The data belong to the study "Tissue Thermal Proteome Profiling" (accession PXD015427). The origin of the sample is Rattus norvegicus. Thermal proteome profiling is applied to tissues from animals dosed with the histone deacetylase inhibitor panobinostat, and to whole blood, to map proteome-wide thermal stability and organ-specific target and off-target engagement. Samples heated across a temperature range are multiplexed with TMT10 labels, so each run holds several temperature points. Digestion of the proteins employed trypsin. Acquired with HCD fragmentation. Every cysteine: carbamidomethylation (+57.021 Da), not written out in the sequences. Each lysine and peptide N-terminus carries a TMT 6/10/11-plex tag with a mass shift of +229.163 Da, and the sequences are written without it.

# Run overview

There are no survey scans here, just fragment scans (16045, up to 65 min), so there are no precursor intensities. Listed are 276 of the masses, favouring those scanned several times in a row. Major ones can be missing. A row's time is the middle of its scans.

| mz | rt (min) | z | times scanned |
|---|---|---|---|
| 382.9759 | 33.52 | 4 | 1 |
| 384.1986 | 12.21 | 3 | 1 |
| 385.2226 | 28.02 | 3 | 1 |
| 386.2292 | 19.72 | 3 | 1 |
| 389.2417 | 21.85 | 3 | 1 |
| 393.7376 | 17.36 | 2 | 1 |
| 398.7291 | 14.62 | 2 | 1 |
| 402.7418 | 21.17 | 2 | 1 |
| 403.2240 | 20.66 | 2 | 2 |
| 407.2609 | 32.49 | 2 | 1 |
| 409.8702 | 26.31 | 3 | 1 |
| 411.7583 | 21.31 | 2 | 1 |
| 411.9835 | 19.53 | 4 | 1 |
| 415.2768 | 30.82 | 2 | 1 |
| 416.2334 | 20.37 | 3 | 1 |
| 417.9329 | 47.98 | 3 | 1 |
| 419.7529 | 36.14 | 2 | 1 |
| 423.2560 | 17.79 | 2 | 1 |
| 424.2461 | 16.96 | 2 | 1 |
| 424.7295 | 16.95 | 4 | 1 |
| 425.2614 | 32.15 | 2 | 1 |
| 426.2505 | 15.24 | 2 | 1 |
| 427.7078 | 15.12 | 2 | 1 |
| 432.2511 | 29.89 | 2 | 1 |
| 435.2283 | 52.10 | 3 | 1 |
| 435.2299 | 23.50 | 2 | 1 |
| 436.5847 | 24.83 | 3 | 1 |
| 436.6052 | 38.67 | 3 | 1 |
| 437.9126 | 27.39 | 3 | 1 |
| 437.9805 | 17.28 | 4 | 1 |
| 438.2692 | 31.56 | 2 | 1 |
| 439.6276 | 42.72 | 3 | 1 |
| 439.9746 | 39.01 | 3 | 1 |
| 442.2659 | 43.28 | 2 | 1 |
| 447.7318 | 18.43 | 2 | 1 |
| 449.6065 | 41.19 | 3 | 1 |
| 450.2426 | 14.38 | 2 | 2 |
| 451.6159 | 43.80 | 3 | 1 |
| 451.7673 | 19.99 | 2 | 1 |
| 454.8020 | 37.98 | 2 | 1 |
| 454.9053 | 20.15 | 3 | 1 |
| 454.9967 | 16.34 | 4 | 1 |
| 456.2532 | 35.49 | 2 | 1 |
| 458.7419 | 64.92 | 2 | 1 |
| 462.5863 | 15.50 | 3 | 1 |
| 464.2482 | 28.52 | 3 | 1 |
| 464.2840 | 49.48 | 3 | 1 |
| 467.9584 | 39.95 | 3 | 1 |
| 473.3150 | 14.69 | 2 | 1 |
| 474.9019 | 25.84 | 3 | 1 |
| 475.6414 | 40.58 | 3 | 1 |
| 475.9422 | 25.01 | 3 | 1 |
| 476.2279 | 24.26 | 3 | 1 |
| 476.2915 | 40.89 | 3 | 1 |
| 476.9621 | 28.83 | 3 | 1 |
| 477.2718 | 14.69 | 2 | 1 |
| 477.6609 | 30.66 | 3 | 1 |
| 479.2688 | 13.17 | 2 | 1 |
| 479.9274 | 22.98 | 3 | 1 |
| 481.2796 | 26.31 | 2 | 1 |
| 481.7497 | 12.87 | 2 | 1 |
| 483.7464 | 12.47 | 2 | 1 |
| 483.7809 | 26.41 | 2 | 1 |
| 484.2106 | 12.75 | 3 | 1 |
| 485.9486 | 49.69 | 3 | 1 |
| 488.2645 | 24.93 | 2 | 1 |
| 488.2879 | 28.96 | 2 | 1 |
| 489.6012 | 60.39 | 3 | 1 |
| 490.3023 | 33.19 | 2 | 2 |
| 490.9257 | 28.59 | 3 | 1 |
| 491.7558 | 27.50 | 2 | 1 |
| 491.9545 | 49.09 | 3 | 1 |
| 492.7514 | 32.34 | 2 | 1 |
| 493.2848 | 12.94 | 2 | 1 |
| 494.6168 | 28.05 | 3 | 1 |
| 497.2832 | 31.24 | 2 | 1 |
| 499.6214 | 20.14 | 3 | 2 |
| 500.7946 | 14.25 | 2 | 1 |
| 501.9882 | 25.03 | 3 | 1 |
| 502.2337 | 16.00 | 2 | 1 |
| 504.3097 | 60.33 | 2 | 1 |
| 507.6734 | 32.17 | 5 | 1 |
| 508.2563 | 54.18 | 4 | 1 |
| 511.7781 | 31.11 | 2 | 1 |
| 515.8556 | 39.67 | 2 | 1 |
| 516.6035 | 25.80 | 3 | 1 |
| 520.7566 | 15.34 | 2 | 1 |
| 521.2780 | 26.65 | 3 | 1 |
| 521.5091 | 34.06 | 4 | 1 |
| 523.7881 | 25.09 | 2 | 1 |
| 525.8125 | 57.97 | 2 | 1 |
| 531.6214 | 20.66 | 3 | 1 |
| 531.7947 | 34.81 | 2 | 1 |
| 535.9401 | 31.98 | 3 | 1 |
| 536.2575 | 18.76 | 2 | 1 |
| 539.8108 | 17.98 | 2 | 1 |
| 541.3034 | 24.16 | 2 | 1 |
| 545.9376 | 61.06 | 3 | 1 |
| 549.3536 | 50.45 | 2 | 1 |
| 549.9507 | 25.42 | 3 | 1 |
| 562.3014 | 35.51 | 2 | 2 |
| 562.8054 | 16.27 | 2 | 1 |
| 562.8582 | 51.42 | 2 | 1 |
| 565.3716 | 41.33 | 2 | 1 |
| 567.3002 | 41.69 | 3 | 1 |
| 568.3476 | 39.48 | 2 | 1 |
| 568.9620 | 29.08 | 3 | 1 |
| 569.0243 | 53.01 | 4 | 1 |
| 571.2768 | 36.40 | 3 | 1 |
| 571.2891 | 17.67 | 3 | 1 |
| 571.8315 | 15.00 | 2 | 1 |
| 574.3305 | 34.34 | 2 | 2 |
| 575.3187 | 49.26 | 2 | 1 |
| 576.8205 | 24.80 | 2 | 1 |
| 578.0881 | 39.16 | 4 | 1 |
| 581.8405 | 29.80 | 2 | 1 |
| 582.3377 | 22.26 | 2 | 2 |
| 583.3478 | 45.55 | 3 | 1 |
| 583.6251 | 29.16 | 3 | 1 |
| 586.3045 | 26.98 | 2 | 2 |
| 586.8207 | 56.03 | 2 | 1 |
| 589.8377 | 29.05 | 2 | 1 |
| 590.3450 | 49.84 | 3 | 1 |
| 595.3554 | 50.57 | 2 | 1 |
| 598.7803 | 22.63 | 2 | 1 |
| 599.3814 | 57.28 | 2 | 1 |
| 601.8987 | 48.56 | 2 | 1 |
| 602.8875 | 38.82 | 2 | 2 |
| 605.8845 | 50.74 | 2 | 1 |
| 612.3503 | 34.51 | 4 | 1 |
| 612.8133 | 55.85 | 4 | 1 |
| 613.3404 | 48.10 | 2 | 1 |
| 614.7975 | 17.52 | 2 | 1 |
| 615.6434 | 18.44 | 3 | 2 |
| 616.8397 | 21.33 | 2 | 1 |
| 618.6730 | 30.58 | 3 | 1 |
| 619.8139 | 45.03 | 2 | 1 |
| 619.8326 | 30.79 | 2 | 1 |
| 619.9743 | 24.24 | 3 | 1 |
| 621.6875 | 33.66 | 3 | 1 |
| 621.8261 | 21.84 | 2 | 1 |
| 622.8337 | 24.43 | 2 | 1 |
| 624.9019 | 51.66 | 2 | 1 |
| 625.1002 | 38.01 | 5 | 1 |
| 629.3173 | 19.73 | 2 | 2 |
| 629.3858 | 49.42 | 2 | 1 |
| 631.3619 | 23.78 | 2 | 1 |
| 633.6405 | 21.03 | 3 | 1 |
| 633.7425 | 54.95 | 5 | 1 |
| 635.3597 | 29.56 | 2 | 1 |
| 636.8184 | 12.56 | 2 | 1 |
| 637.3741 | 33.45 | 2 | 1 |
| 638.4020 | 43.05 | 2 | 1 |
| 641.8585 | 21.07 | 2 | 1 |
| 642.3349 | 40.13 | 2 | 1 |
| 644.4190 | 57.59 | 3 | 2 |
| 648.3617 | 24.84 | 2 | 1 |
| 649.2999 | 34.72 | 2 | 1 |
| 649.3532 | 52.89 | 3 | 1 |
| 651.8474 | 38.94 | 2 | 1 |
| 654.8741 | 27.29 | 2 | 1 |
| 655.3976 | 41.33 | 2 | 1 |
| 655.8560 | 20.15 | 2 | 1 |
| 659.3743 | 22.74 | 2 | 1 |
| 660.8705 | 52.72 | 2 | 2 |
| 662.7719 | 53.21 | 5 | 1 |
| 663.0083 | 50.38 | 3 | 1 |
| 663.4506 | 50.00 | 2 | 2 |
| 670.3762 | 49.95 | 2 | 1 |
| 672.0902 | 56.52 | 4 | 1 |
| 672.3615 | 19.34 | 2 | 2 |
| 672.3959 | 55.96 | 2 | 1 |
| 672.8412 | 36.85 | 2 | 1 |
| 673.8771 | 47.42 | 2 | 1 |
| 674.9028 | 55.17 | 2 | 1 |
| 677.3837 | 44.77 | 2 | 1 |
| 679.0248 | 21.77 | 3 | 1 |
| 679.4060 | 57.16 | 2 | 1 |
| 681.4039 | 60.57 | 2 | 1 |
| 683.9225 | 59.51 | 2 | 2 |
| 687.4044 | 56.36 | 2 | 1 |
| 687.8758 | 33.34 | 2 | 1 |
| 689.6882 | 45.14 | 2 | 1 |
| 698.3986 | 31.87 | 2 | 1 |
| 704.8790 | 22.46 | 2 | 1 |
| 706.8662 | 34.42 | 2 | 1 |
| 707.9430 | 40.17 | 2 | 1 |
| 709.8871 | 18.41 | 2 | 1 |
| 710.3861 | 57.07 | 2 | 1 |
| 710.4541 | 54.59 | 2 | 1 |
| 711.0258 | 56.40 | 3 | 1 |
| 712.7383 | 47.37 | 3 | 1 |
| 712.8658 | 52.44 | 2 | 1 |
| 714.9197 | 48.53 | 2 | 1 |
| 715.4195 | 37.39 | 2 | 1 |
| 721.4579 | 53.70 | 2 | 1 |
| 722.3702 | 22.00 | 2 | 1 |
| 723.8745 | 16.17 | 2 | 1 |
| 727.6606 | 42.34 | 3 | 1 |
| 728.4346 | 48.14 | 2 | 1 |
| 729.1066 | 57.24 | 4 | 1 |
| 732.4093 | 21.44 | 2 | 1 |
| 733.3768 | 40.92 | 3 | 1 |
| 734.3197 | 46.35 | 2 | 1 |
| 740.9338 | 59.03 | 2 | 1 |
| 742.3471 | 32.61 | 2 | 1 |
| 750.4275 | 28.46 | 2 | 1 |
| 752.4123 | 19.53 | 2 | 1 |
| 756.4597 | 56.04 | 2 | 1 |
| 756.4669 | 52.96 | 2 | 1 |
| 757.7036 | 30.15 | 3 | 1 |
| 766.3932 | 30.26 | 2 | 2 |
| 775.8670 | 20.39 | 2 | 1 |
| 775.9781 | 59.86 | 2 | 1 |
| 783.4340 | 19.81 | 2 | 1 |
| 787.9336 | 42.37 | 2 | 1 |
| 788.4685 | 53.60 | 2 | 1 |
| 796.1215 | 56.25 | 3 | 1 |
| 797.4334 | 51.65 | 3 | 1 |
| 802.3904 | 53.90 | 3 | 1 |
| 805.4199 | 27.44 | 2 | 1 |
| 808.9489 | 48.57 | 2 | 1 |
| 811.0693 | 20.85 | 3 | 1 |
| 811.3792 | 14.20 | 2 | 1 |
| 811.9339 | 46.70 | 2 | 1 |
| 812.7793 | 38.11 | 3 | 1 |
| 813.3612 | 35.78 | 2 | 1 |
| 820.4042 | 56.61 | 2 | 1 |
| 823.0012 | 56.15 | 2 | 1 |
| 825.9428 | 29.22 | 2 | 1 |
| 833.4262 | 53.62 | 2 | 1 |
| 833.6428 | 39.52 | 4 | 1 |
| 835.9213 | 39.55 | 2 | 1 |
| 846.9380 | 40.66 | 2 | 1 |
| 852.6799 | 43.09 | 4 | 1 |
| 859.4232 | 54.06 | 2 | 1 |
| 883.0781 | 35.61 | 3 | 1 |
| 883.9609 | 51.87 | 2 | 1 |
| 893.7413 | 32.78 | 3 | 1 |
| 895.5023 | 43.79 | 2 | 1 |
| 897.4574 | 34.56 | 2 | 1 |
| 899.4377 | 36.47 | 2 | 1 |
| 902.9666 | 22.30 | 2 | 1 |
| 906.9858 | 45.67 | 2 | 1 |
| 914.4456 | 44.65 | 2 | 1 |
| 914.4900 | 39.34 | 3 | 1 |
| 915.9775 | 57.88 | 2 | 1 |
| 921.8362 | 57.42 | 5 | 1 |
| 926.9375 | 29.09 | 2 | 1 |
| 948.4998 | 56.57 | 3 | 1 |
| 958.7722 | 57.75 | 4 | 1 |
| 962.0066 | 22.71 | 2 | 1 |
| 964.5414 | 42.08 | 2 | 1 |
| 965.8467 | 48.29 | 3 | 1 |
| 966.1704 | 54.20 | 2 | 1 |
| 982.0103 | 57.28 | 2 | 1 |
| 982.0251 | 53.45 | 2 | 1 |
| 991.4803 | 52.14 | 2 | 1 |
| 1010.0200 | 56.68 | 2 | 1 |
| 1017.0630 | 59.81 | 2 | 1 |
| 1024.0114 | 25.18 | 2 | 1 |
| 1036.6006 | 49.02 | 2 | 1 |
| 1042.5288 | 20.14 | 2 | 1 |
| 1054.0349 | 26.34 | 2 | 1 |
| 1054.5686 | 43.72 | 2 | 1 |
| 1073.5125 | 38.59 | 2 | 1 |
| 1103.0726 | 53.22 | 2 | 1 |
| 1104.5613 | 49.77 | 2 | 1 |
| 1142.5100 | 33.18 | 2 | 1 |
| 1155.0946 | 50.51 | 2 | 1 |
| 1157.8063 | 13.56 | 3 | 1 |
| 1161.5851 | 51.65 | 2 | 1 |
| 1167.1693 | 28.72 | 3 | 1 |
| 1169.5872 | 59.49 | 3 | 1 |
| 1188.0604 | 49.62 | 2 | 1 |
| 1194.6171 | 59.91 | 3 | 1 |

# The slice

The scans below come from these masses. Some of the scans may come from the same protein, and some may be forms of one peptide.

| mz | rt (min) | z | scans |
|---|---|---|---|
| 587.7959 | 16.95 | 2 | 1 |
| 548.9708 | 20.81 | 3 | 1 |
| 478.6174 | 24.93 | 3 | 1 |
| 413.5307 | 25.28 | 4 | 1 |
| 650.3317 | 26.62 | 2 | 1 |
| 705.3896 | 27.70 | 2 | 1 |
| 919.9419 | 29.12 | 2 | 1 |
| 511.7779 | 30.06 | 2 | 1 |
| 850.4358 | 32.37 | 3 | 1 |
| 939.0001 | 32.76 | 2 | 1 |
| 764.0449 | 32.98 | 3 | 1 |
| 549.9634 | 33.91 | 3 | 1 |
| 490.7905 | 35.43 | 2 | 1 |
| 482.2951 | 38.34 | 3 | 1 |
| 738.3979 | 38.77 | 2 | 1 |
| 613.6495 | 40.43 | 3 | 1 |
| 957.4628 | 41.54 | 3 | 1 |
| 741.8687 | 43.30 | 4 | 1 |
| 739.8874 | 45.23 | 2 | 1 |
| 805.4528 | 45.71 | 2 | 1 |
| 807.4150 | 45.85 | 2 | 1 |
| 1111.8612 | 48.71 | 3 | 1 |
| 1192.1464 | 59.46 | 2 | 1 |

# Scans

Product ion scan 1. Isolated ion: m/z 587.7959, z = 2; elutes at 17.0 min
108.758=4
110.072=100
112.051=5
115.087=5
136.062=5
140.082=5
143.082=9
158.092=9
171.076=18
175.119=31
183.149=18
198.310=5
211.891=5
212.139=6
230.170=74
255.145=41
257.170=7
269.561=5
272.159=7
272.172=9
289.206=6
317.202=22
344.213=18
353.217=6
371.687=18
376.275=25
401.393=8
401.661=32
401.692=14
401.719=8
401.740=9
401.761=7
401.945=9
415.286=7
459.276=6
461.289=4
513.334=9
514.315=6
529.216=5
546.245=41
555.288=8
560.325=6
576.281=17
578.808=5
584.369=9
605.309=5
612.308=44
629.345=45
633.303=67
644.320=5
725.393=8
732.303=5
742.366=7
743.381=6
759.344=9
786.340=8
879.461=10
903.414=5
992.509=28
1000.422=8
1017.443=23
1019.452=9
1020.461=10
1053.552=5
Top hit: NVADNCPR
Assignment confidence: confident
Other contenders: none
Peak labels: [(158.092, "y1-NH3+"), (175.119, "y1+"), (230.170, "tag ion"), (255.145, "y2-NH3+"), (272.172, "y2+"), (344.213, "b1+"), (415.286, "a2+"), (514.315, "b3+"), (529.216, "y4-NH3+"), (546.245, "y4+"), (612.308, "b4-NH3+"), (629.345, "b4+"), (732.303, "y6+"), (743.381, "b5+"), (903.414, "b6+")]

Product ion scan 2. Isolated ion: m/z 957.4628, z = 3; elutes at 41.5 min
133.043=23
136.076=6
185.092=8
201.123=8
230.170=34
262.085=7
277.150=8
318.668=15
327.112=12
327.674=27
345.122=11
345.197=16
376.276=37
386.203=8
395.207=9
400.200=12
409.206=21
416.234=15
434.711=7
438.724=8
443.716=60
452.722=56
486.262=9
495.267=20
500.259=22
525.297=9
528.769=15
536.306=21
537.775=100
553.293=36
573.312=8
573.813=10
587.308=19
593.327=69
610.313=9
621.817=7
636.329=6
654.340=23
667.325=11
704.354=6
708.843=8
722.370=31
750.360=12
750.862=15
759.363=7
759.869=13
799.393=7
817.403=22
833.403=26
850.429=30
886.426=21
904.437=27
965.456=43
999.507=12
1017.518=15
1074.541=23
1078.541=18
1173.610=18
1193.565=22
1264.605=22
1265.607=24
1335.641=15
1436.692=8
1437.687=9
Top hit: DAHTYSIGVCTTAADLDQEGCK
Assignment confidence: confident
Other contenders: none
Peak labels: [(133.043, "imm. C(cam)"), (136.076, "imm. Y"), (201.123, "int(SI)"), (230.170, "tag ion"), (262.085, "int(CT)"), (277.150, "b3++"), (318.668, "b4-H2O++"), (327.674, "b4++"), (345.197, "b1+"), (376.276, "y1+"), (400.200, "b5-H2O++"), (409.206, "b5++"), (416.234, "b2+"), (443.716, "b6-H2O++"), (452.722, "b6++"), (500.259, "b7-H2O++"), (525.297, "a3+"), (528.769, "b8-H2O++"), (536.306, "y2+"), (537.775, "b8++"), (553.293, "b3+"), (587.308, "b9++"), (593.327, "y3+"), (636.329, "b4-H2O+"), (654.340, "b4+"), (667.325, "b10++"), (704.354, "y4-H2O+"), (708.843, "b11-H2O++"), (722.370, "y4+"), (759.363, "b12-H2O++"), (799.393, "b5-H2O+"), (817.403, "b5+"), (833.403, "y5-NH3+"), (850.429, "y5+"), (886.426, "b6-H2O+"), (904.437, "b6+"), (965.456, "y6+"), (999.507, "b7-H2O+"), (1017.518, "b7+"), (1074.541, "b8+"), (1078.541, "y7+"), (1173.610, "b9+"), (1193.565, "y8+"), (1264.605, "y9+"), (1265.607, "y9+ iso1"), (1335.641, "y10+"), (1436.692, "y11+"), (1437.687, "y11+ iso1")]

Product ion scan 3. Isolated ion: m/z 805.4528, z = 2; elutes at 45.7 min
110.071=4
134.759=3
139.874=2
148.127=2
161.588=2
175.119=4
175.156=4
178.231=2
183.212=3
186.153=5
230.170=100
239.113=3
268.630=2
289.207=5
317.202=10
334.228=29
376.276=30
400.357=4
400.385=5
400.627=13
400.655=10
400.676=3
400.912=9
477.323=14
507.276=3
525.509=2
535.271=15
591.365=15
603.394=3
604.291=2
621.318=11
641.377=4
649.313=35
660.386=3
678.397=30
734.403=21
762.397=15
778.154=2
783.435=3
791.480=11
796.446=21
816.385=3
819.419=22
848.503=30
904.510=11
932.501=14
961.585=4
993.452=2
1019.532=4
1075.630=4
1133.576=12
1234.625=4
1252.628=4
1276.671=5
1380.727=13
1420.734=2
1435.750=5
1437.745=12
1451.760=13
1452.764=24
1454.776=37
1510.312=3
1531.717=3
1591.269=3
Top hit: SW[+31.9898]NLGLSNTK
Assignment confidence: fairly confident
Other contenders: none
Peak labels: [(230.170, "tag ion"), (289.207, "a1+"), (317.202, "b1+"), (376.276, "y1+"), (477.323, "y2+"), (507.276, "a2+"), (535.271, "b2+"), (591.365, "y3+"), (621.318, "a3+"), (649.313, "b3+"), (660.386, "y4-H2O+"), (678.397, "y4+"), (734.403, "a4+"), (762.397, "b4+"), (791.480, "y5+"), (796.446, "parent-H2O++"), (819.419, "b5+"), (848.503, "y6+"), (904.510, "a6+"), (932.501, "b6+"), (961.585, "y7+"), (1019.532, "b7+"), (1075.630, "y8+"), (1133.576, "b8+"), (1234.625, "b9+"), (1276.671, "y9-NH3+")]

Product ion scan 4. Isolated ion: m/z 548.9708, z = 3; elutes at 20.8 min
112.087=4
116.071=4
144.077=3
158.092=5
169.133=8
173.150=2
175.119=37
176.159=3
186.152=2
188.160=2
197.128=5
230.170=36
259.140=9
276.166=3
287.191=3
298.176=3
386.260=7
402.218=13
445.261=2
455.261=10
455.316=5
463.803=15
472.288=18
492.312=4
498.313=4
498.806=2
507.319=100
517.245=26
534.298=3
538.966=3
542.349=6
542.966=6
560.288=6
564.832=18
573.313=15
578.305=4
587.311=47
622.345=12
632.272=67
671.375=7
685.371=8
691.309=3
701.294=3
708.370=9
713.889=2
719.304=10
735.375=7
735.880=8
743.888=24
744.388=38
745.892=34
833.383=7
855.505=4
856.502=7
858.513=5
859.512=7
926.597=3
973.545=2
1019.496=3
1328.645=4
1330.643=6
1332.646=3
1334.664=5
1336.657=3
Top hit: GDDDSPKPVTR
Assignment confidence: confident
Other contenders: none
Peak labels: [(112.087, "imm. R-NH3"), (158.092, "y1-NH3+"), (169.133, "int(PV-CO)"), (175.119, "y1+"), (197.128, "int(PV)"), (230.170, "tag ion"), (259.140, "y2-NH3+"), (276.166, "y2+"), (287.191, "b1+"), (298.176, "int(PVT)"), (402.218, "b2+"), (455.261, "y4-NH3+"), (455.316, "int(PK)"), (463.803, "y6++"), (472.288, "y4+"), (498.313, "y7-H2O++"), (498.806, "y7-NH3++"), (507.319, "y7++"), (517.245, "b3+"), (542.349, "int(SPK)"), (542.966, "parent-H2O+++"), (564.832, "y8++"), (578.305, "b7-H2O++"), (587.311, "b7++"), (622.345, "y9++"), (632.272, "b4+"), (685.371, "b9++"), (691.309, "a5+"), (701.294, "b5-H2O+"), (719.304, "b5+"), (926.597, "y6+")]

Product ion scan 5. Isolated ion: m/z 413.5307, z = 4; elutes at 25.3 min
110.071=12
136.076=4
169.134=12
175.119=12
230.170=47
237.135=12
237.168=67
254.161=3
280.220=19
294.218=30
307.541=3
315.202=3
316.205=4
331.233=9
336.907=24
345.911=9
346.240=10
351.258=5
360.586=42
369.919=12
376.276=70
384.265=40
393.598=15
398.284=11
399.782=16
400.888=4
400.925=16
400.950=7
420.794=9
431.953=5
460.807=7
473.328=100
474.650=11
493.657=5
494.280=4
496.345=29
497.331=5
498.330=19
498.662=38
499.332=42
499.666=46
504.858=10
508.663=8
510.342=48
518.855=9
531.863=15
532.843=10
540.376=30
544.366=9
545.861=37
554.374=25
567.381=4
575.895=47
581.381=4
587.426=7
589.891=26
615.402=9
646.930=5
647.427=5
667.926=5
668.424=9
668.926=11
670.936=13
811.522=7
Top hit: KPRPVAAPK
Assignment confidence: confident
Other contenders: none
Peak labels: [(230.170, "tag ion"), (237.168, "y2++"), (254.161, "int(PR)"), (294.218, "b1++"), (346.240, "b5+++"), (369.919, "b6+++"), (376.276, "y1+"), (393.598, "b7+++"), (420.794, "b3++"), (460.807, "b4-NH3++"), (473.328, "y2+"), (510.342, "b5-NH3++"), (518.855, "b5++"), (532.843, "y8++"), (544.366, "y3+"), (545.861, "b6-NH3++"), (554.374, "b6++"), (581.381, "b7-NH3++"), (587.426, "b1+"), (589.891, "b7++"), (615.402, "y4+"), (811.522, "y6+")]

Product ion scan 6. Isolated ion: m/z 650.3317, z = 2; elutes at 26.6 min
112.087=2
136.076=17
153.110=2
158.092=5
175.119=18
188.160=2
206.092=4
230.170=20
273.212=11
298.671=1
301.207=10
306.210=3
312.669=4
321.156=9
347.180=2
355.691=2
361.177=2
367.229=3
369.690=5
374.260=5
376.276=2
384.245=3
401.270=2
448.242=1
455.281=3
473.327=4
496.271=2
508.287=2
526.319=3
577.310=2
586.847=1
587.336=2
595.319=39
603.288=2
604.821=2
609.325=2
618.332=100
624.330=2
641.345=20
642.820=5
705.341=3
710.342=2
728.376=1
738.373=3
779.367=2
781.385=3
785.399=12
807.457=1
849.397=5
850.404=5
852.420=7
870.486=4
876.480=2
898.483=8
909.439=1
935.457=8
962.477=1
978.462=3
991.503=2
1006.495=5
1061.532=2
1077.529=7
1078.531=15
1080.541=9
Top hit: AM[+15.9949]AADSGLYR
Assignment confidence: confident
Other contenders: none
Peak labels: [(112.087, "imm. R-NH3"), (136.076, "imm. Y"), (158.092, "y1-NH3+"), (175.119, "y1+"), (230.170, "tag ion"), (273.212, "a1+"), (301.207, "b1+"), (321.156, "y2-NH3+"), (384.245, "b2-CH4SO+"), (448.242, "b2+"), (455.281, "b3-CH4SO+"), (508.287, "y4+"), (526.319, "b4-CH4SO+"), (577.310, "y5-H2O+"), (595.319, "y5+"), (618.332, "parent-CH4SO++"), (641.345, "b5-CH4SO+"), (705.341, "b5+"), (710.342, "y6+"), (728.376, "b6-CH4SO+"), (781.385, "y7+"), (785.399, "b7-CH4SO+"), (849.397, "b7+"), (850.404, "b7+ iso1"), (852.420, "y8+"), (898.483, "b8-CH4SO+"), (935.457, "y9-CH4SO+"), (962.477, "b8+")]

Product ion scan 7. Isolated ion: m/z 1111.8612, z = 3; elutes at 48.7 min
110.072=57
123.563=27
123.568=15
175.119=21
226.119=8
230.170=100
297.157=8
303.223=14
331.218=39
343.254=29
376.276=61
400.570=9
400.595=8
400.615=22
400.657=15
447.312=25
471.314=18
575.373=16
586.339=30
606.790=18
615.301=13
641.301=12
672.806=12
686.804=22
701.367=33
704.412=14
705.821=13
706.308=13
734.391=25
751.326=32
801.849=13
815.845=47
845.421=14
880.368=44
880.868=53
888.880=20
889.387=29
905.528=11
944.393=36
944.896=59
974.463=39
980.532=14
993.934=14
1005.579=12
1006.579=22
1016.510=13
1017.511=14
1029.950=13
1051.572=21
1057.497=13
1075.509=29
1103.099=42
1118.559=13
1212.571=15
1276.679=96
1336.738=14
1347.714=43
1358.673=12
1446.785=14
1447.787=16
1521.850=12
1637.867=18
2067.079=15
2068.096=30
Top hit: TPSGGSEETHCEEEQVAPQAFVFGQNLR
Assignment confidence: confident
Other contenders: none
Peak labels: [(110.072, "imm. H"), (175.119, "y1+"), (226.119, "int(PQ)"), (230.170, "tag ion"), (297.157, "int(APQ)"), (303.223, "a1+"), (331.218, "b1+"), (606.790, "b10++"), (686.804, "b11++"), (734.391, "y6+"), (751.326, "b12++"), (815.845, "b13++"), (845.421, "b7+"), (880.368, "b14++"), (880.868, "b14++ iso1"), (944.393, "b15++"), (944.896, "b15++ iso1"), (974.463, "b8+"), (980.532, "y8+"), (993.934, "b16++"), (1051.572, "y9+"), (1057.497, "b9-H2O+"), (1075.509, "b9+"), (1212.571, "b10+"), (1276.679, "y11+"), (1347.714, "y12+"), (1446.785, "y13+"), (1447.787, "y13+ iso1")]

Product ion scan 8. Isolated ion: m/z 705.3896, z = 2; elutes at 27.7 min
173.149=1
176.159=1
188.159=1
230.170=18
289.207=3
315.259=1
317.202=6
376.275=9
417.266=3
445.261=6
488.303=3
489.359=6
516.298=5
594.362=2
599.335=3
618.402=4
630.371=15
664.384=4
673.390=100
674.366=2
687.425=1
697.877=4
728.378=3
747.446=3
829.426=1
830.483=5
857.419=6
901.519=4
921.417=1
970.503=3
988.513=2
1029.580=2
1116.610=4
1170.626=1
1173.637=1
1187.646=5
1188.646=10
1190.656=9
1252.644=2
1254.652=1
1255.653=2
Top hit: SQAM[+15.9949]EELK
Assignment confidence: confident
Other contenders: none
Peak labels: [(230.170, "tag ion"), (289.207, "a1+"), (317.202, "b1+"), (376.275, "y1+"), (417.266, "a2+"), (445.261, "b2+"), (488.303, "a3+"), (489.359, "y2+"), (516.298, "b3+"), (599.335, "b4-CH4SO+"), (618.402, "y3+"), (673.390, "parent-CH4SO++"), (728.378, "b5-CH4SO+"), (747.446, "y4+"), (830.483, "y5-CH4SO+"), (857.419, "b6-CH4SO+"), (901.519, "y6-CH4SO+"), (921.417, "b6+"), (970.503, "b7-CH4SO+"), (1029.580, "y7-CH4SO+")]

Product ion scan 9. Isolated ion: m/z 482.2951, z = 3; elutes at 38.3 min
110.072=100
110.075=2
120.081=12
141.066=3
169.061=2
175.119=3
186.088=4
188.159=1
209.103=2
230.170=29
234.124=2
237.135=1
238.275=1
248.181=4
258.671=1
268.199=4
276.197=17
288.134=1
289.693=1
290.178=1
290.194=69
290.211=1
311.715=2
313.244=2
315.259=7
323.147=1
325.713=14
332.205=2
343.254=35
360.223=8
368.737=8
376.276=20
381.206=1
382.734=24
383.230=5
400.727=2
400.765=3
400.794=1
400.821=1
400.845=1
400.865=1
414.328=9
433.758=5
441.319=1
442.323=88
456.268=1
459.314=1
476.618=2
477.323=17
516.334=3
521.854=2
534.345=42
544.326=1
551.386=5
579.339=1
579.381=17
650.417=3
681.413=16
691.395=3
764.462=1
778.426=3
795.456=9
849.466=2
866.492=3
Top hit: LVHANFGTK
Assignment confidence: confident
Other contenders: none
Peak labels: [(110.072, "imm. H"), (120.081, "imm. F"), (186.088, "int(AN)"), (209.103, "int(HA)"), (230.170, "tag ion"), (237.135, "int(VH)"), (258.671, "y3-H2O++"), (290.194, "b3++"), (315.259, "a1+"), (323.147, "int(HAN)"), (325.713, "b4++"), (332.205, "y4-H2O++"), (343.254, "b1+"), (376.276, "y1+"), (382.734, "b5++"), (414.328, "a2+"), (442.323, "b2+"), (456.268, "b6++"), (459.314, "y2-H2O+"), (476.618, "parent-NH3+++"), (477.323, "y2+"), (516.334, "y3-H2O+"), (534.345, "y3+"), (551.386, "a3+"), (579.381, "b3+"), (650.417, "b4+"), (681.413, "y4+"), (764.462, "b5+"), (778.426, "y5-NH3+"), (795.456, "y5+"), (849.466, "y6-NH3+"), (866.492, "y6+")]

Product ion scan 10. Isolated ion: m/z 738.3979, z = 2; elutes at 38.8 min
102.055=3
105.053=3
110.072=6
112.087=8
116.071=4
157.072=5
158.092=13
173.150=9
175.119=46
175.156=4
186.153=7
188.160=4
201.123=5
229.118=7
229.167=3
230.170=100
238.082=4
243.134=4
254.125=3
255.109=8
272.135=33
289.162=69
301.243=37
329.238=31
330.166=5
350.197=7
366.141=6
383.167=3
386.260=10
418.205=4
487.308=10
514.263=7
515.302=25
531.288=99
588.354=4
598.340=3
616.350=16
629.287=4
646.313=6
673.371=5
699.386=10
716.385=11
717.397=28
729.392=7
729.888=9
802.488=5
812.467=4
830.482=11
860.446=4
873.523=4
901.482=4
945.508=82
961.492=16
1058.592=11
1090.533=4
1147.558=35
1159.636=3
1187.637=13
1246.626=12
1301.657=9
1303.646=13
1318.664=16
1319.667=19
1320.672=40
Top hit: VGETTIDLENR
Assignment confidence: confident
Other contenders: none
Peak labels: [(102.055, "imm. E"), (112.087, "imm. R-NH3"), (158.092, "y1-NH3+"), (175.119, "y1+"), (201.123, "int(ID-CO)"), (229.118, "int(ID)"), (230.170, "tag ion"), (243.134, "int(LE)"), (272.135, "y2-NH3+"), (289.162, "y2+"), (301.243, "a1+"), (329.238, "b1+"), (330.166, "int(TID)"), (386.260, "b2+"), (418.205, "y3+"), (487.308, "a3+"), (514.263, "y4-NH3+"), (515.302, "b3+"), (531.288, "y4+"), (588.354, "a4+"), (598.340, "b4-H2O+"), (616.350, "b4+"), (629.287, "y5-NH3+"), (646.313, "y5+"), (699.386, "b5-H2O+"), (717.397, "b5+"), (729.392, "parent-H2O++"), (729.888, "parent-NH3++"), (802.488, "a6+"), (812.467, "b6-H2O+"), (830.482, "b6+"), (860.446, "y7+"), (945.508, "b7+"), (961.492, "y8+"), (1058.592, "b8+"), (1090.533, "y9+"), (1147.558, "y10+"), (1159.636, "a9+"), (1187.637, "b9+")]

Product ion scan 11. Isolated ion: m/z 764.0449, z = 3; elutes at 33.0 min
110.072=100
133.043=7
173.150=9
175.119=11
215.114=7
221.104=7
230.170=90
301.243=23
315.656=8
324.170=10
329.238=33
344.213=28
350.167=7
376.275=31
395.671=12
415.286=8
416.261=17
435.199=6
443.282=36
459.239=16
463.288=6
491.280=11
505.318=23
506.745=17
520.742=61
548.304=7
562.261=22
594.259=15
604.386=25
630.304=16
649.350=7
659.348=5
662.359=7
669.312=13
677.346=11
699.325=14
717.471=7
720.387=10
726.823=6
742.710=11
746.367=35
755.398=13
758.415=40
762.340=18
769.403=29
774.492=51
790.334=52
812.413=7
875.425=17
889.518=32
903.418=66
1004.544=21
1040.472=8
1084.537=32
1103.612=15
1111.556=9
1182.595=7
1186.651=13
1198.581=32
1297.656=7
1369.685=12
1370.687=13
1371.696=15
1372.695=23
Top hit: NDGNCIHM[+15.9949]VDN[+0.9840]GIVEK
Assignment confidence: confident
Other contenders: none
Peak labels: [(110.072, "imm. H"), (133.043, "imm. C(cam)"), (230.170, "tag ion"), (344.213, "b1+"), (376.275, "y1+"), (459.239, "b2+"), (505.318, "y2+"), (520.742, "b7++"), (594.259, "b8++"), (604.386, "y3+"), (630.304, "b4+"), (717.471, "y4+"), (742.710, "parent-CH4SO+++"), (762.340, "a5+"), (774.492, "y5+"), (790.334, "b5+"), (875.425, "a6+"), (889.518, "y6+"), (903.418, "b6+"), (1004.544, "y7+"), (1040.472, "b7+"), (1103.612, "y8+"), (1186.651, "y9-CH4SO+"), (1369.685, "y10-H2O+"), (1370.687, "y10-NH3+"), (1371.696, "y10-NH3+ iso1"), (1372.695, "y10-NH3+ iso2")]

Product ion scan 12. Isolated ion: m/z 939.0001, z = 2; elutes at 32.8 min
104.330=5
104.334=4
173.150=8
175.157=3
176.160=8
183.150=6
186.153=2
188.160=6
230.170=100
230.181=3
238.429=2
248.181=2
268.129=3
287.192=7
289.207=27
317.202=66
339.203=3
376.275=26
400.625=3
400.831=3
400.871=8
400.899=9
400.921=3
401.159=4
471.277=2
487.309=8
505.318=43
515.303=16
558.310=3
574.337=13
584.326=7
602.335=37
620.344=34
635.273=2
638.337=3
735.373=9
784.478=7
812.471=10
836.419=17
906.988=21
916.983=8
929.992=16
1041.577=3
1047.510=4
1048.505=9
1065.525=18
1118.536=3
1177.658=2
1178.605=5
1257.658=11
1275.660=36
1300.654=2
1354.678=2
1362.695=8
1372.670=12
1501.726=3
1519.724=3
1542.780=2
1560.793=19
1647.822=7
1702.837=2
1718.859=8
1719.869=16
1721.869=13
Top hit: SPTSPIQTTDDEK
Assignment confidence: confident
Other contenders: none
Peak labels: [(230.170, "tag ion"), (289.207, "a1+"), (317.202, "b1+"), (339.203, "int(PIQ)"), (376.275, "y1+"), (487.309, "a3+"), (505.318, "y2+"), (515.303, "b3+"), (574.337, "a4+"), (584.326, "b4-H2O+"), (602.335, "b4+"), (620.344, "y3+"), (638.337, "y9++"), (735.373, "y4+"), (784.478, "a6+"), (812.471, "b6+"), (836.419, "y5+"), (929.992, "parent-H2O++"), (1041.577, "b8+"), (1047.510, "y7-H2O+"), (1048.505, "y7-NH3+"), (1065.525, "y7+"), (1178.605, "y8+"), (1257.658, "b10+"), (1275.660, "y9+"), (1354.678, "b11-H2O+"), (1362.695, "y10+"), (1372.670, "b11+"), (1501.726, "b12+"), (1542.780, "y12-H2O+"), (1560.793, "y12+")]

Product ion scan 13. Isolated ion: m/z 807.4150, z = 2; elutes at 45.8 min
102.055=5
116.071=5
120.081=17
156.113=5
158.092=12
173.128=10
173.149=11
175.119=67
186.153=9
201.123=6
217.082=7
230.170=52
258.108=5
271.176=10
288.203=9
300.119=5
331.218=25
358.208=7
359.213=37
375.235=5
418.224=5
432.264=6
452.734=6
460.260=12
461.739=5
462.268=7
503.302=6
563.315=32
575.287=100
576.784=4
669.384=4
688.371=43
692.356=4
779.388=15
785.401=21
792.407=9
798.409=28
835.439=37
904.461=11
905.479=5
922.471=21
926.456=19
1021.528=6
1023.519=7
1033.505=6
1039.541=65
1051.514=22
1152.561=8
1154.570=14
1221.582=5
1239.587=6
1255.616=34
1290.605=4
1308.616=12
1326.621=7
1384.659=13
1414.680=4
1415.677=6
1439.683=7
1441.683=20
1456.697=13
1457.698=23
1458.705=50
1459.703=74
Top hit: ETDLFSETSSIR
Assignment confidence: confident
Other contenders: none
Peak labels: [(102.055, "imm. E"), (120.081, "imm. F"), (158.092, "y1-NH3+"), (173.128, "int(SI-CO)"), (175.119, "y1+"), (201.123, "int(SI)"), (217.082, "int(TD)"), (230.170, "tag ion"), (271.176, "y2-NH3+"), (288.203, "y2+"), (331.218, "a1+"), (358.208, "y3-NH3+"), (359.213, "b1+"), (375.235, "y3+"), (432.264, "a2+"), (460.260, "b2+"), (462.268, "y4+"), (563.315, "y5+"), (575.287, "b3+"), (688.371, "b4+"), (692.356, "y6+"), (779.388, "y7+"), (798.409, "parent-H2O++"), (835.439, "b5+"), (904.461, "b6-H2O+"), (922.471, "b6+"), (926.456, "y8+"), (1021.528, "y9-H2O+"), (1023.519, "a7+"), (1033.505, "b7-H2O+"), (1039.541, "y9+"), (1051.514, "b7+"), (1152.561, "b8+"), (1154.570, "y10+"), (1221.582, "b9-H2O+"), (1239.587, "b9+"), (1255.616, "y11+"), (1308.616, "b10-H2O+"), (1326.621, "b10+")]

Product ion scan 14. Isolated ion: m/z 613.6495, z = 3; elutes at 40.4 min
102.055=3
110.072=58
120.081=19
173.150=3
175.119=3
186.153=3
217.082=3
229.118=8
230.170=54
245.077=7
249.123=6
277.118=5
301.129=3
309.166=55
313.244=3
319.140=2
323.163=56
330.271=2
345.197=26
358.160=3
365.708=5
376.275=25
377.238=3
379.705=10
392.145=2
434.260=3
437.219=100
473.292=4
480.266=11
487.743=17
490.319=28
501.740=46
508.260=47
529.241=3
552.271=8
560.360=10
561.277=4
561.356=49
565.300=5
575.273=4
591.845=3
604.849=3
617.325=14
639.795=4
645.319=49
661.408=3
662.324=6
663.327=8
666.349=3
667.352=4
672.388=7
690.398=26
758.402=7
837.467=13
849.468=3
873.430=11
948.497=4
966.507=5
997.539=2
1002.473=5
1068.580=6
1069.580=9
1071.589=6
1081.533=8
Top hit: DYHLDEFEANK
Assignment confidence: confident
Other contenders: none
Peak labels: [(102.055, "imm. E"), (110.072, "imm. H"), (120.081, "imm. F"), (217.082, "int(DE-CO)"), (229.118, "int(LD)"), (230.170, "tag ion"), (245.077, "int(DE)"), (249.123, "int(EF-CO)"), (277.118, "int(EF)"), (301.129, "int(YH)"), (323.163, "b3++"), (345.197, "b1+"), (358.160, "int(LDE)"), (376.275, "y1+"), (379.705, "b4++"), (392.145, "int(DEF)"), (437.219, "b5++"), (473.292, "y2-NH3+"), (480.266, "a2+"), (490.319, "y2+"), (501.740, "b6++"), (508.260, "b2+"), (529.241, "int(YHLD)"), (561.356, "y3+"), (575.273, "b7++"), (617.325, "a3+"), (639.795, "b8++"), (645.319, "b3+"), (666.349, "y9++"), (672.388, "y4-H2O+"), (690.398, "y4+"), (758.402, "b4+"), (837.467, "y5+"), (873.430, "b5+"), (948.497, "y6-H2O+"), (966.507, "y6+"), (1002.473, "b6+"), (1081.533, "y7+")]
Probably co-isolated: FGMTPSK, 2+, precursor 613.35. Ions: b2+ 434.260, y3+ 560.360, b3+ 565.300, y4+ 661.408, y6+ 849.468

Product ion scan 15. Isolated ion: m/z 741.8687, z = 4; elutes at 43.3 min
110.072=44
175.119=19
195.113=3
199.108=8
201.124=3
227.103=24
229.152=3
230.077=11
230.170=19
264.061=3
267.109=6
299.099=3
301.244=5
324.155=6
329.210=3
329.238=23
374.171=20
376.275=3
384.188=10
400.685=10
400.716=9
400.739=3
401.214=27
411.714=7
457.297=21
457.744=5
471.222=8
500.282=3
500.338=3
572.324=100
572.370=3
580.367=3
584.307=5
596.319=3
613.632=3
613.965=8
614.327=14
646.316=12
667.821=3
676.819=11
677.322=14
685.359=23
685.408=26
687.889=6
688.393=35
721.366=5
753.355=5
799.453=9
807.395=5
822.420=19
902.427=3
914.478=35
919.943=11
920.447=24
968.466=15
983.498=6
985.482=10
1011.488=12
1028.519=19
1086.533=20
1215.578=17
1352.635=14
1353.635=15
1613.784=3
Top hit: VQDINDNPPEFLHETYHANVPER at M+1
Assignment confidence: confident
Other contenders: none
Peak labels: [(110.072, "imm. H"), (175.119, "y1+"), (195.113, "int(PP)"), (199.108, "int(PE-CO)"), (227.103, "int(PE)"), (230.077, "int(ND)"), (230.170, "tag ion"), (267.109, "int(HE)"), (301.244, "a1+"), (324.155, "int(PPE)"), (329.238, "b1+"), (374.171, "int(PEF)"), (384.188, "y3-NH3+"), (401.214, "y3+"), (411.714, "y7++"), (457.297, "b2+"), (471.222, "int(QDIN)"), (500.282, "y4+"), (572.324, "b3+"), (584.307, "int(PPEFL)"), (596.319, "y5-H2O+"), (613.632, "y15+++"), (613.965, "y15+++ iso1"), (614.327, "y5+"), (667.821, "y11-H2O++"), (676.819, "y11++"), (677.322, "y11++ iso1"), (685.359, "y6+"), (685.408, "b4+"), (721.366, "int(PPEFLH)"), (753.355, "int(PEFLHE)"), (799.453, "b5+"), (822.420, "y7+"), (914.478, "b6+"), (919.943, "y15++"), (920.447, "y15++ iso1"), (968.466, "y16++"), (985.482, "y8+"), (1011.488, "b7-NH3+"), (1028.519, "b7+"), (1086.533, "y9+"), (1215.578, "y10+"), (1352.635, "y11+"), (1353.635, "y11+ iso1")]

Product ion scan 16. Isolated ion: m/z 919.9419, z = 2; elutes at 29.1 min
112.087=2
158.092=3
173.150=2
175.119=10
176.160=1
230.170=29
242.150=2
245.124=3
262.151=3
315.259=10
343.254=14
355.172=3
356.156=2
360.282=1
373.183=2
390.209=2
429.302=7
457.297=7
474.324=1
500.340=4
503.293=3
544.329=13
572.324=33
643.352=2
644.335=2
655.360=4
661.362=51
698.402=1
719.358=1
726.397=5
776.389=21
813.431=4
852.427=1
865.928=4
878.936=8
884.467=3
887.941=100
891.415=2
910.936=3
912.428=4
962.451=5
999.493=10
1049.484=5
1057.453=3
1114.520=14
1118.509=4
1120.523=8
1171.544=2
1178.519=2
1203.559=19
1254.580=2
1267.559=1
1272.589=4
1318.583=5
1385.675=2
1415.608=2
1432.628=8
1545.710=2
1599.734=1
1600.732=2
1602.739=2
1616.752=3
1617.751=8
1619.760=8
Top hit: LNDM[+15.9949]ASADDGTLQSR
Assignment confidence: confident
Other contenders: none
Peak labels: [(112.087, "imm. R-NH3"), (158.092, "y1-NH3+"), (175.119, "y1+"), (230.170, "tag ion"), (242.150, "int(LQ)"), (245.124, "y2-NH3+"), (262.151, "y2+"), (315.259, "a1+"), (343.254, "b1+"), (373.183, "y3-NH3+"), (390.209, "y3+"), (429.302, "a2+"), (457.297, "b2+"), (503.293, "y4+"), (544.329, "a3+"), (572.324, "b3+"), (643.352, "y6-H2O+"), (644.335, "y6-NH3+"), (655.360, "b4-CH4SO+"), (661.362, "y6+"), (719.358, "b4+"), (726.397, "b5-CH4SO+"), (776.389, "y7+"), (813.431, "b6-CH4SO+"), (884.467, "b7-CH4SO+"), (887.941, "parent-CH4SO++"), (891.415, "y8+"), (910.936, "parent-H2O++"), (962.451, "y9+"), (999.493, "b8-CH4SO+"), (1049.484, "y10+"), (1114.520, "b9-CH4SO+"), (1120.523, "y11+"), (1171.544, "b10-CH4SO+"), (1178.519, "b9+"), (1203.559, "y12-CH4SO+"), (1267.559, "y12+"), (1272.589, "b11-CH4SO+"), (1318.583, "b11-H2O+"), (1385.675, "b12-CH4SO+"), (1432.628, "y14-CH4SO+")]

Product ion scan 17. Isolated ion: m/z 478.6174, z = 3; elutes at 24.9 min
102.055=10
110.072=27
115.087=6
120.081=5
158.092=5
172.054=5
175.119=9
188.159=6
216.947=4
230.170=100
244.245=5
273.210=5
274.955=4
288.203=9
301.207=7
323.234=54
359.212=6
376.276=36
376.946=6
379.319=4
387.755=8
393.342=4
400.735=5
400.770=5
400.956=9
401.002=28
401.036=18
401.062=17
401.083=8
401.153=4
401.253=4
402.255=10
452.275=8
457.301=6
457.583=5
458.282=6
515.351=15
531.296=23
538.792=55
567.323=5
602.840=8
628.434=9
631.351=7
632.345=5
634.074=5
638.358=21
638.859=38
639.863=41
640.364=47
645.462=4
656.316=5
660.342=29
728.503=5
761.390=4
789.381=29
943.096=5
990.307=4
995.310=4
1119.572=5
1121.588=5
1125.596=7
Top hit: ATEEEIRK
Assignment confidence: confident
Other contenders: none
Peak labels: [(102.055, "imm. E"), (230.170, "tag ion"), (273.210, "a1+"), (301.207, "b1+"), (323.234, "y3++"), (376.276, "y1+"), (387.755, "y4++"), (402.255, "b2+"), (452.275, "y5++"), (515.351, "y2-NH3+"), (531.296, "b3+"), (567.323, "y7++"), (628.434, "y3-NH3+"), (632.345, "a4+"), (645.462, "y3+"), (660.342, "b4+"), (761.390, "a5+"), (789.381, "b5+")]

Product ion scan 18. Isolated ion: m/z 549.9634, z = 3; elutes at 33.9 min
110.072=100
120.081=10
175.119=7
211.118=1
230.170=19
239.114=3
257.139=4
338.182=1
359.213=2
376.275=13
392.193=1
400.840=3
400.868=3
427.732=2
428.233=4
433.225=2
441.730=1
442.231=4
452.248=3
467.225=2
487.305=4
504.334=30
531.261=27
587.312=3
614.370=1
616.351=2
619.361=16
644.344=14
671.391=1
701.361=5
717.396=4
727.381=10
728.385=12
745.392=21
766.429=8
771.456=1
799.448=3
Top hit: EGDLTHFN[+0.9840]QK
Assignment confidence: confident
Other contenders: none
Peak labels: [(110.072, "imm. H"), (120.081, "imm. F"), (211.118, "int(TH-CO)"), (230.170, "tag ion"), (239.114, "int(TH)"), (359.213, "b1+"), (376.275, "y1+"), (441.730, "b6++"), (452.248, "y5++"), (467.225, "int(DLTH)"), (487.305, "y2-NH3+"), (504.334, "y2+"), (531.261, "b3+"), (616.351, "a4+"), (619.361, "y3+"), (644.344, "b4+"), (717.396, "a5+"), (727.381, "b5-H2O+"), (745.392, "b5+"), (766.429, "y4+")]

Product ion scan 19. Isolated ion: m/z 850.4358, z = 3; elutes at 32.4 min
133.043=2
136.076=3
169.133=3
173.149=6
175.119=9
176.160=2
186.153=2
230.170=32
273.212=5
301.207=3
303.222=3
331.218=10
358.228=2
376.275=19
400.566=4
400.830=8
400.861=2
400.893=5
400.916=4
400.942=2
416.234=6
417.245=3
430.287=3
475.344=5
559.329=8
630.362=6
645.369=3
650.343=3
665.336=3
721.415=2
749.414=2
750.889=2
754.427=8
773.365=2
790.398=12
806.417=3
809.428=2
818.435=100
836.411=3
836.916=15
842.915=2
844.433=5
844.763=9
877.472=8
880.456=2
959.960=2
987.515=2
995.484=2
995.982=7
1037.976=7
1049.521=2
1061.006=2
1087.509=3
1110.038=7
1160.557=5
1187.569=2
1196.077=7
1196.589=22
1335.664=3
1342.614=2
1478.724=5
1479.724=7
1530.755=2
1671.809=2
Top hit: TVEACPVVREEGDNCQVK at M+1
Assignment confidence: confident
Other contenders: none
Peak labels: [(133.043, "imm. C(cam)"), (230.170, "tag ion"), (303.222, "a1+"), (331.218, "b1+"), (376.275, "y1+"), (430.287, "b2+"), (475.344, "y2+"), (559.329, "b3+"), (630.362, "b4+"), (773.365, "y11-NH3++"), (790.398, "b5+"), (836.411, "b13++"), (836.916, "b13++ iso1"), (844.433, "parent-NH3+++"), (844.763, "parent-NH3+++ iso1"), (877.472, "y5+"), (959.960, "y14++"), (995.484, "y15++"), (995.982, "y15++ iso1"), (1049.521, "y7+"), (1160.557, "y8-H2O+"), (1671.809, "b13+")]

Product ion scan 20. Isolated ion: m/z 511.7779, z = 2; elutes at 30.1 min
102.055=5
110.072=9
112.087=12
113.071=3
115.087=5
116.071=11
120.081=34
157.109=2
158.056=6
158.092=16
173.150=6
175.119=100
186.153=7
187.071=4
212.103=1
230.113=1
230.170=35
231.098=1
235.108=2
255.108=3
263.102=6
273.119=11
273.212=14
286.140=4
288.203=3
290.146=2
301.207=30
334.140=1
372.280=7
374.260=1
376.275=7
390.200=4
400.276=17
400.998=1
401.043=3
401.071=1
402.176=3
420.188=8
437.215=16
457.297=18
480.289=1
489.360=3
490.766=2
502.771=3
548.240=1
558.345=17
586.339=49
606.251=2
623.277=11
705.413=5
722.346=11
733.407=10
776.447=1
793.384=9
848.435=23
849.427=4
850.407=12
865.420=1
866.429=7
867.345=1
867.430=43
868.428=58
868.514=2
Top hit: AVGEFDR
Assignment confidence: confident
Other contenders: none
Peak labels: [(102.055, "imm. E"), (112.087, "imm. R-NH3"), (120.081, "imm. F"), (157.109, "y1-H2O+"), (158.092, "y1-NH3+"), (175.119, "y1+"), (187.071, "int(GE)"), (230.170, "tag ion"), (235.108, "int(FD-CO)"), (263.102, "int(FD)"), (273.119, "y2-NH3+"), (273.212, "a1+"), (286.140, "int(VGE)"), (290.146, "y2+"), (301.207, "b1+"), (334.140, "int(GEF)"), (372.280, "a2+"), (400.276, "b2+"), (420.188, "y3-NH3+"), (437.215, "y3+"), (457.297, "b3+"), (502.771, "parent-H2O++"), (548.240, "y4-H2O+"), (558.345, "a4+"), (586.339, "b4+"), (606.251, "y5-NH3+"), (623.277, "y5+"), (705.413, "a5+"), (722.346, "y6+"), (733.407, "b5+"), (848.435, "b6+")]

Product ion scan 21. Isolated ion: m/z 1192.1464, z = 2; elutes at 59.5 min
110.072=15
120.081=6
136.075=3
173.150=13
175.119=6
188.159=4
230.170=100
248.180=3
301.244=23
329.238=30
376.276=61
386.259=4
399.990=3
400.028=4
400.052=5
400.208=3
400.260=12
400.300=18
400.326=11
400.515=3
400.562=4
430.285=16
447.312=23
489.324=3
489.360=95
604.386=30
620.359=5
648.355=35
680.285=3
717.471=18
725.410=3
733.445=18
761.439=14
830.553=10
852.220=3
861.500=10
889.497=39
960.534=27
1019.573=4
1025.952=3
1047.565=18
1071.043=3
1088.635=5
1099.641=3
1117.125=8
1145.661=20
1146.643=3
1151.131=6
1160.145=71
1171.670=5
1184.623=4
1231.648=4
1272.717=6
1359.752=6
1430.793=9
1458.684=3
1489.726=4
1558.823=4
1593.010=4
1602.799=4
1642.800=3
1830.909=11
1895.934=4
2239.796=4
Top hit: VTW[+31.9898]IQASTM[+15.9949]EELLDLK
Assignment confidence: fairly confident
Other contenders: none
Peak labels: [(230.170, "tag ion"), (301.244, "a1+"), (329.238, "b1+"), (376.276, "y1+"), (430.285, "b2+"), (489.360, "y2+"), (604.386, "y3+"), (620.359, "a3+"), (648.355, "b3+"), (717.471, "y4+"), (733.445, "a4+"), (761.439, "b4+"), (830.553, "y5+"), (861.500, "a5+"), (889.497, "b5+"), (960.534, "b6+"), (1019.573, "a7+"), (1047.565, "b7+"), (1088.635, "y7+"), (1160.145, "parent-CH4SO++"), (1171.670, "y8-CH4SO+"), (1231.648, "b9-CH4SO+"), (1272.717, "y9-CH4SO+"), (1359.752, "y10-CH4SO+"), (1430.793, "y11-CH4SO+"), (1489.726, "b11-CH4SO+")]

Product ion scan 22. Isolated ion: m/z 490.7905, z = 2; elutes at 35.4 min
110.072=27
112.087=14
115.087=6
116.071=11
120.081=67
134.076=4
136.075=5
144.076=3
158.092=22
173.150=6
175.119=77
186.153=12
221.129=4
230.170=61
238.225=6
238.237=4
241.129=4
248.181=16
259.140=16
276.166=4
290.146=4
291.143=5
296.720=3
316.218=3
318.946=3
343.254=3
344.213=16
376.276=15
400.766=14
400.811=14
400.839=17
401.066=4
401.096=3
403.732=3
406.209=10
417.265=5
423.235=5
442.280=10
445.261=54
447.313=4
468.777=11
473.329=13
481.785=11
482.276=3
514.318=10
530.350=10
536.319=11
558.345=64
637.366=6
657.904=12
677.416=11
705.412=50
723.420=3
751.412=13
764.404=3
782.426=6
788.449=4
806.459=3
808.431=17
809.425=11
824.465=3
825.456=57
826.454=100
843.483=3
Top hit: GGTLFTR
Assignment confidence: leaning
Other contenders: none
Peak labels: [(112.087, "imm. R-NH3"), (120.081, "imm. F"), (158.092, "y1-NH3+"), (175.119, "y1+"), (230.170, "tag ion"), (259.140, "y2-NH3+"), (276.166, "y2+"), (316.218, "a2+"), (344.213, "b2+"), (406.209, "y3-NH3+"), (417.265, "a3+"), (423.235, "y3+"), (445.261, "b3+"), (481.785, "parent-H2O++"), (482.276, "parent-NH3++"), (530.350, "a4+"), (536.319, "y4+"), (558.345, "b4+"), (637.366, "y5+"), (677.416, "a5+"), (705.412, "b5+"), (788.449, "b6-H2O+"), (806.459, "b6+")]

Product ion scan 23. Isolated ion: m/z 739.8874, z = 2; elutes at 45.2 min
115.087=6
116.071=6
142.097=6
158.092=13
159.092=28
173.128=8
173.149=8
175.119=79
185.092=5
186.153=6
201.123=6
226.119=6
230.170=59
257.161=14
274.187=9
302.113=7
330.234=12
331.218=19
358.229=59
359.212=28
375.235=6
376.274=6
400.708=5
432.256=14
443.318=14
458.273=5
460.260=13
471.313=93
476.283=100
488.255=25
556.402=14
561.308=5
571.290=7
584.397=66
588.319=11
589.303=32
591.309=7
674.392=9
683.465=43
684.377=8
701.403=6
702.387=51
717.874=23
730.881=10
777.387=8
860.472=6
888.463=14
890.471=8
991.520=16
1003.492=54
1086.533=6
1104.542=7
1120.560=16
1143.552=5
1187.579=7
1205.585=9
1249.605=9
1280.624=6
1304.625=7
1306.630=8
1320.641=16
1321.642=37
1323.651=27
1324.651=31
Top hit: EETLWDTTVR
Assignment confidence: confident
Other contenders: none
Peak labels: [(158.092, "y1-NH3+"), (159.092, "imm. W"), (173.128, "int(TV-CO)"), (175.119, "y1+"), (201.123, "int(TV)"), (230.170, "tag ion"), (257.161, "y2-NH3+"), (274.187, "y2+"), (302.113, "int(WD)"), (331.218, "a1+"), (359.212, "b1+"), (375.235, "y3+"), (458.273, "y4-H2O+"), (460.260, "a2+"), (476.283, "y4+"), (488.255, "b2+"), (561.308, "a3+"), (571.290, "b3-H2O+"), (589.303, "b3+"), (591.309, "y5+"), (674.392, "a4+"), (684.377, "b4-H2O+"), (702.387, "b4+"), (730.881, "parent-H2O++"), (777.387, "y6+"), (860.472, "a5+"), (888.463, "b5+"), (890.471, "y7+"), (991.520, "y8+"), (1003.492, "b6+"), (1086.533, "b7-H2O+"), (1104.542, "b7+"), (1120.560, "y9+"), (1187.579, "b8-H2O+"), (1205.585, "b8+")]

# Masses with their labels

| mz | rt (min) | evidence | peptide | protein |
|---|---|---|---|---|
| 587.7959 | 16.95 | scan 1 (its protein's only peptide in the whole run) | NVADNCPR | Comp (rests on one peptide) |
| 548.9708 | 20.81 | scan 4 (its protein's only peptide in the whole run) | GDDDSPKPVTR | Gpalpp1 (rests on one peptide) |
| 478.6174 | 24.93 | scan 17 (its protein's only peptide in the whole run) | ATEEEIRK | Cenpf (rests on one peptide) |
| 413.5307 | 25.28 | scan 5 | KPRPVAAPK | Set |
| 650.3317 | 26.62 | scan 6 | AM[+15.9949]AADSGLYR | Cd226 |
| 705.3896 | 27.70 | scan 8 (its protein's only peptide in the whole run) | SQAM[+15.9949]EELK | Rtf1 (rests on one peptide) |
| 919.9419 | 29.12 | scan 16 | LNDM[+15.9949]ASADDGTLQSR | Ranbp3 |
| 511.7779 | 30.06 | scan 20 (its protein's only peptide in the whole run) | AVGEFDR | Uap1 (rests on one peptide) |
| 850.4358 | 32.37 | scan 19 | TVEACPVVREEGDNCQVK at M+1 | Igf2r |
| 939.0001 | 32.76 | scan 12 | SPTSPIQTTDDEK | Cd226 |
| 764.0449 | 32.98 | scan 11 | NDGNCIHM[+15.9949]VDN[+0.9840]GIVEK | Rap1gds1 |
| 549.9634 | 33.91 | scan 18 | EGDLTHFN[+0.9840]QK | Xdh |
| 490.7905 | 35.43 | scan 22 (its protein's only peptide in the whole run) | GGTLFTR (uncertain) | RCG27047 (A6HNF7), if the peptide is right (rests on one peptide) |
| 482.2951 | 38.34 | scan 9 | LVHANFGTK | Tfrc |
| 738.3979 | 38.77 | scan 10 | VGETTIDLENR | Myof |
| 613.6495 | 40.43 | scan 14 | DYHLDEFEANK | Myof |
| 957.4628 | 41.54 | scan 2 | DAHTYSIGVCTTAADLDQEGCK | Igf2r |
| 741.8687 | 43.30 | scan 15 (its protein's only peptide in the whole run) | VQDINDNPPEFLHETYHANVPER at M+1 | Cdh11 (rests on one peptide) |
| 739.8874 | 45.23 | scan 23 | EETLWDTTVR | Cd226 |
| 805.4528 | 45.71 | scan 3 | SW[+31.9898]NLGLSNTK | Igf2r |
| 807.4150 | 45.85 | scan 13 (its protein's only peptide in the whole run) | ETDLFSETSSIR | Elp1 (rests on one peptide) |
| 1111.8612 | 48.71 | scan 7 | TPSGGSEETHCEEEQVAPQAFVFGQNLR | Ranbp3 |
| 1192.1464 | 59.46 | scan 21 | VTW[+31.9898]IQASTM[+15.9949]EELLDLK | Xdh |

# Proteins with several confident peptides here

- Scans 2, 3 and 19: 3 peptides of Cation-independent mannose-6-phosphate receptor (Igf2r, G3V824). These scans cover residues 680-689, 1204-1221 and 1821-1842 of its 2481 residues.
- Scans 6, 12 and 23: 3 peptides of CD226 antigen (Predicted), isoform CRA_b (Cd226, A6K5P0). These scans cover residues 32-41, 227-236 and 316-328 of its 346 residues.
- Scans 7 and 16: 2 peptides of RAN binding protein 3 (Ranbp3, M0RD63). These scans cover residues 241-268 and 428-442 of its 567 residues.
- Scans 10 and 14: 2 peptides of Myoferlin (Myof, A0ABK0LPZ8). These scans cover residues 1653-1663 and 1723-1733 of its 2080 residues.
- Scans 18 and 21: 2 peptides of Xanthine dehydrogenase/oxidase (Xdh, P22985). These scans cover residues 233-248 and 949-958 of its 1331 residues.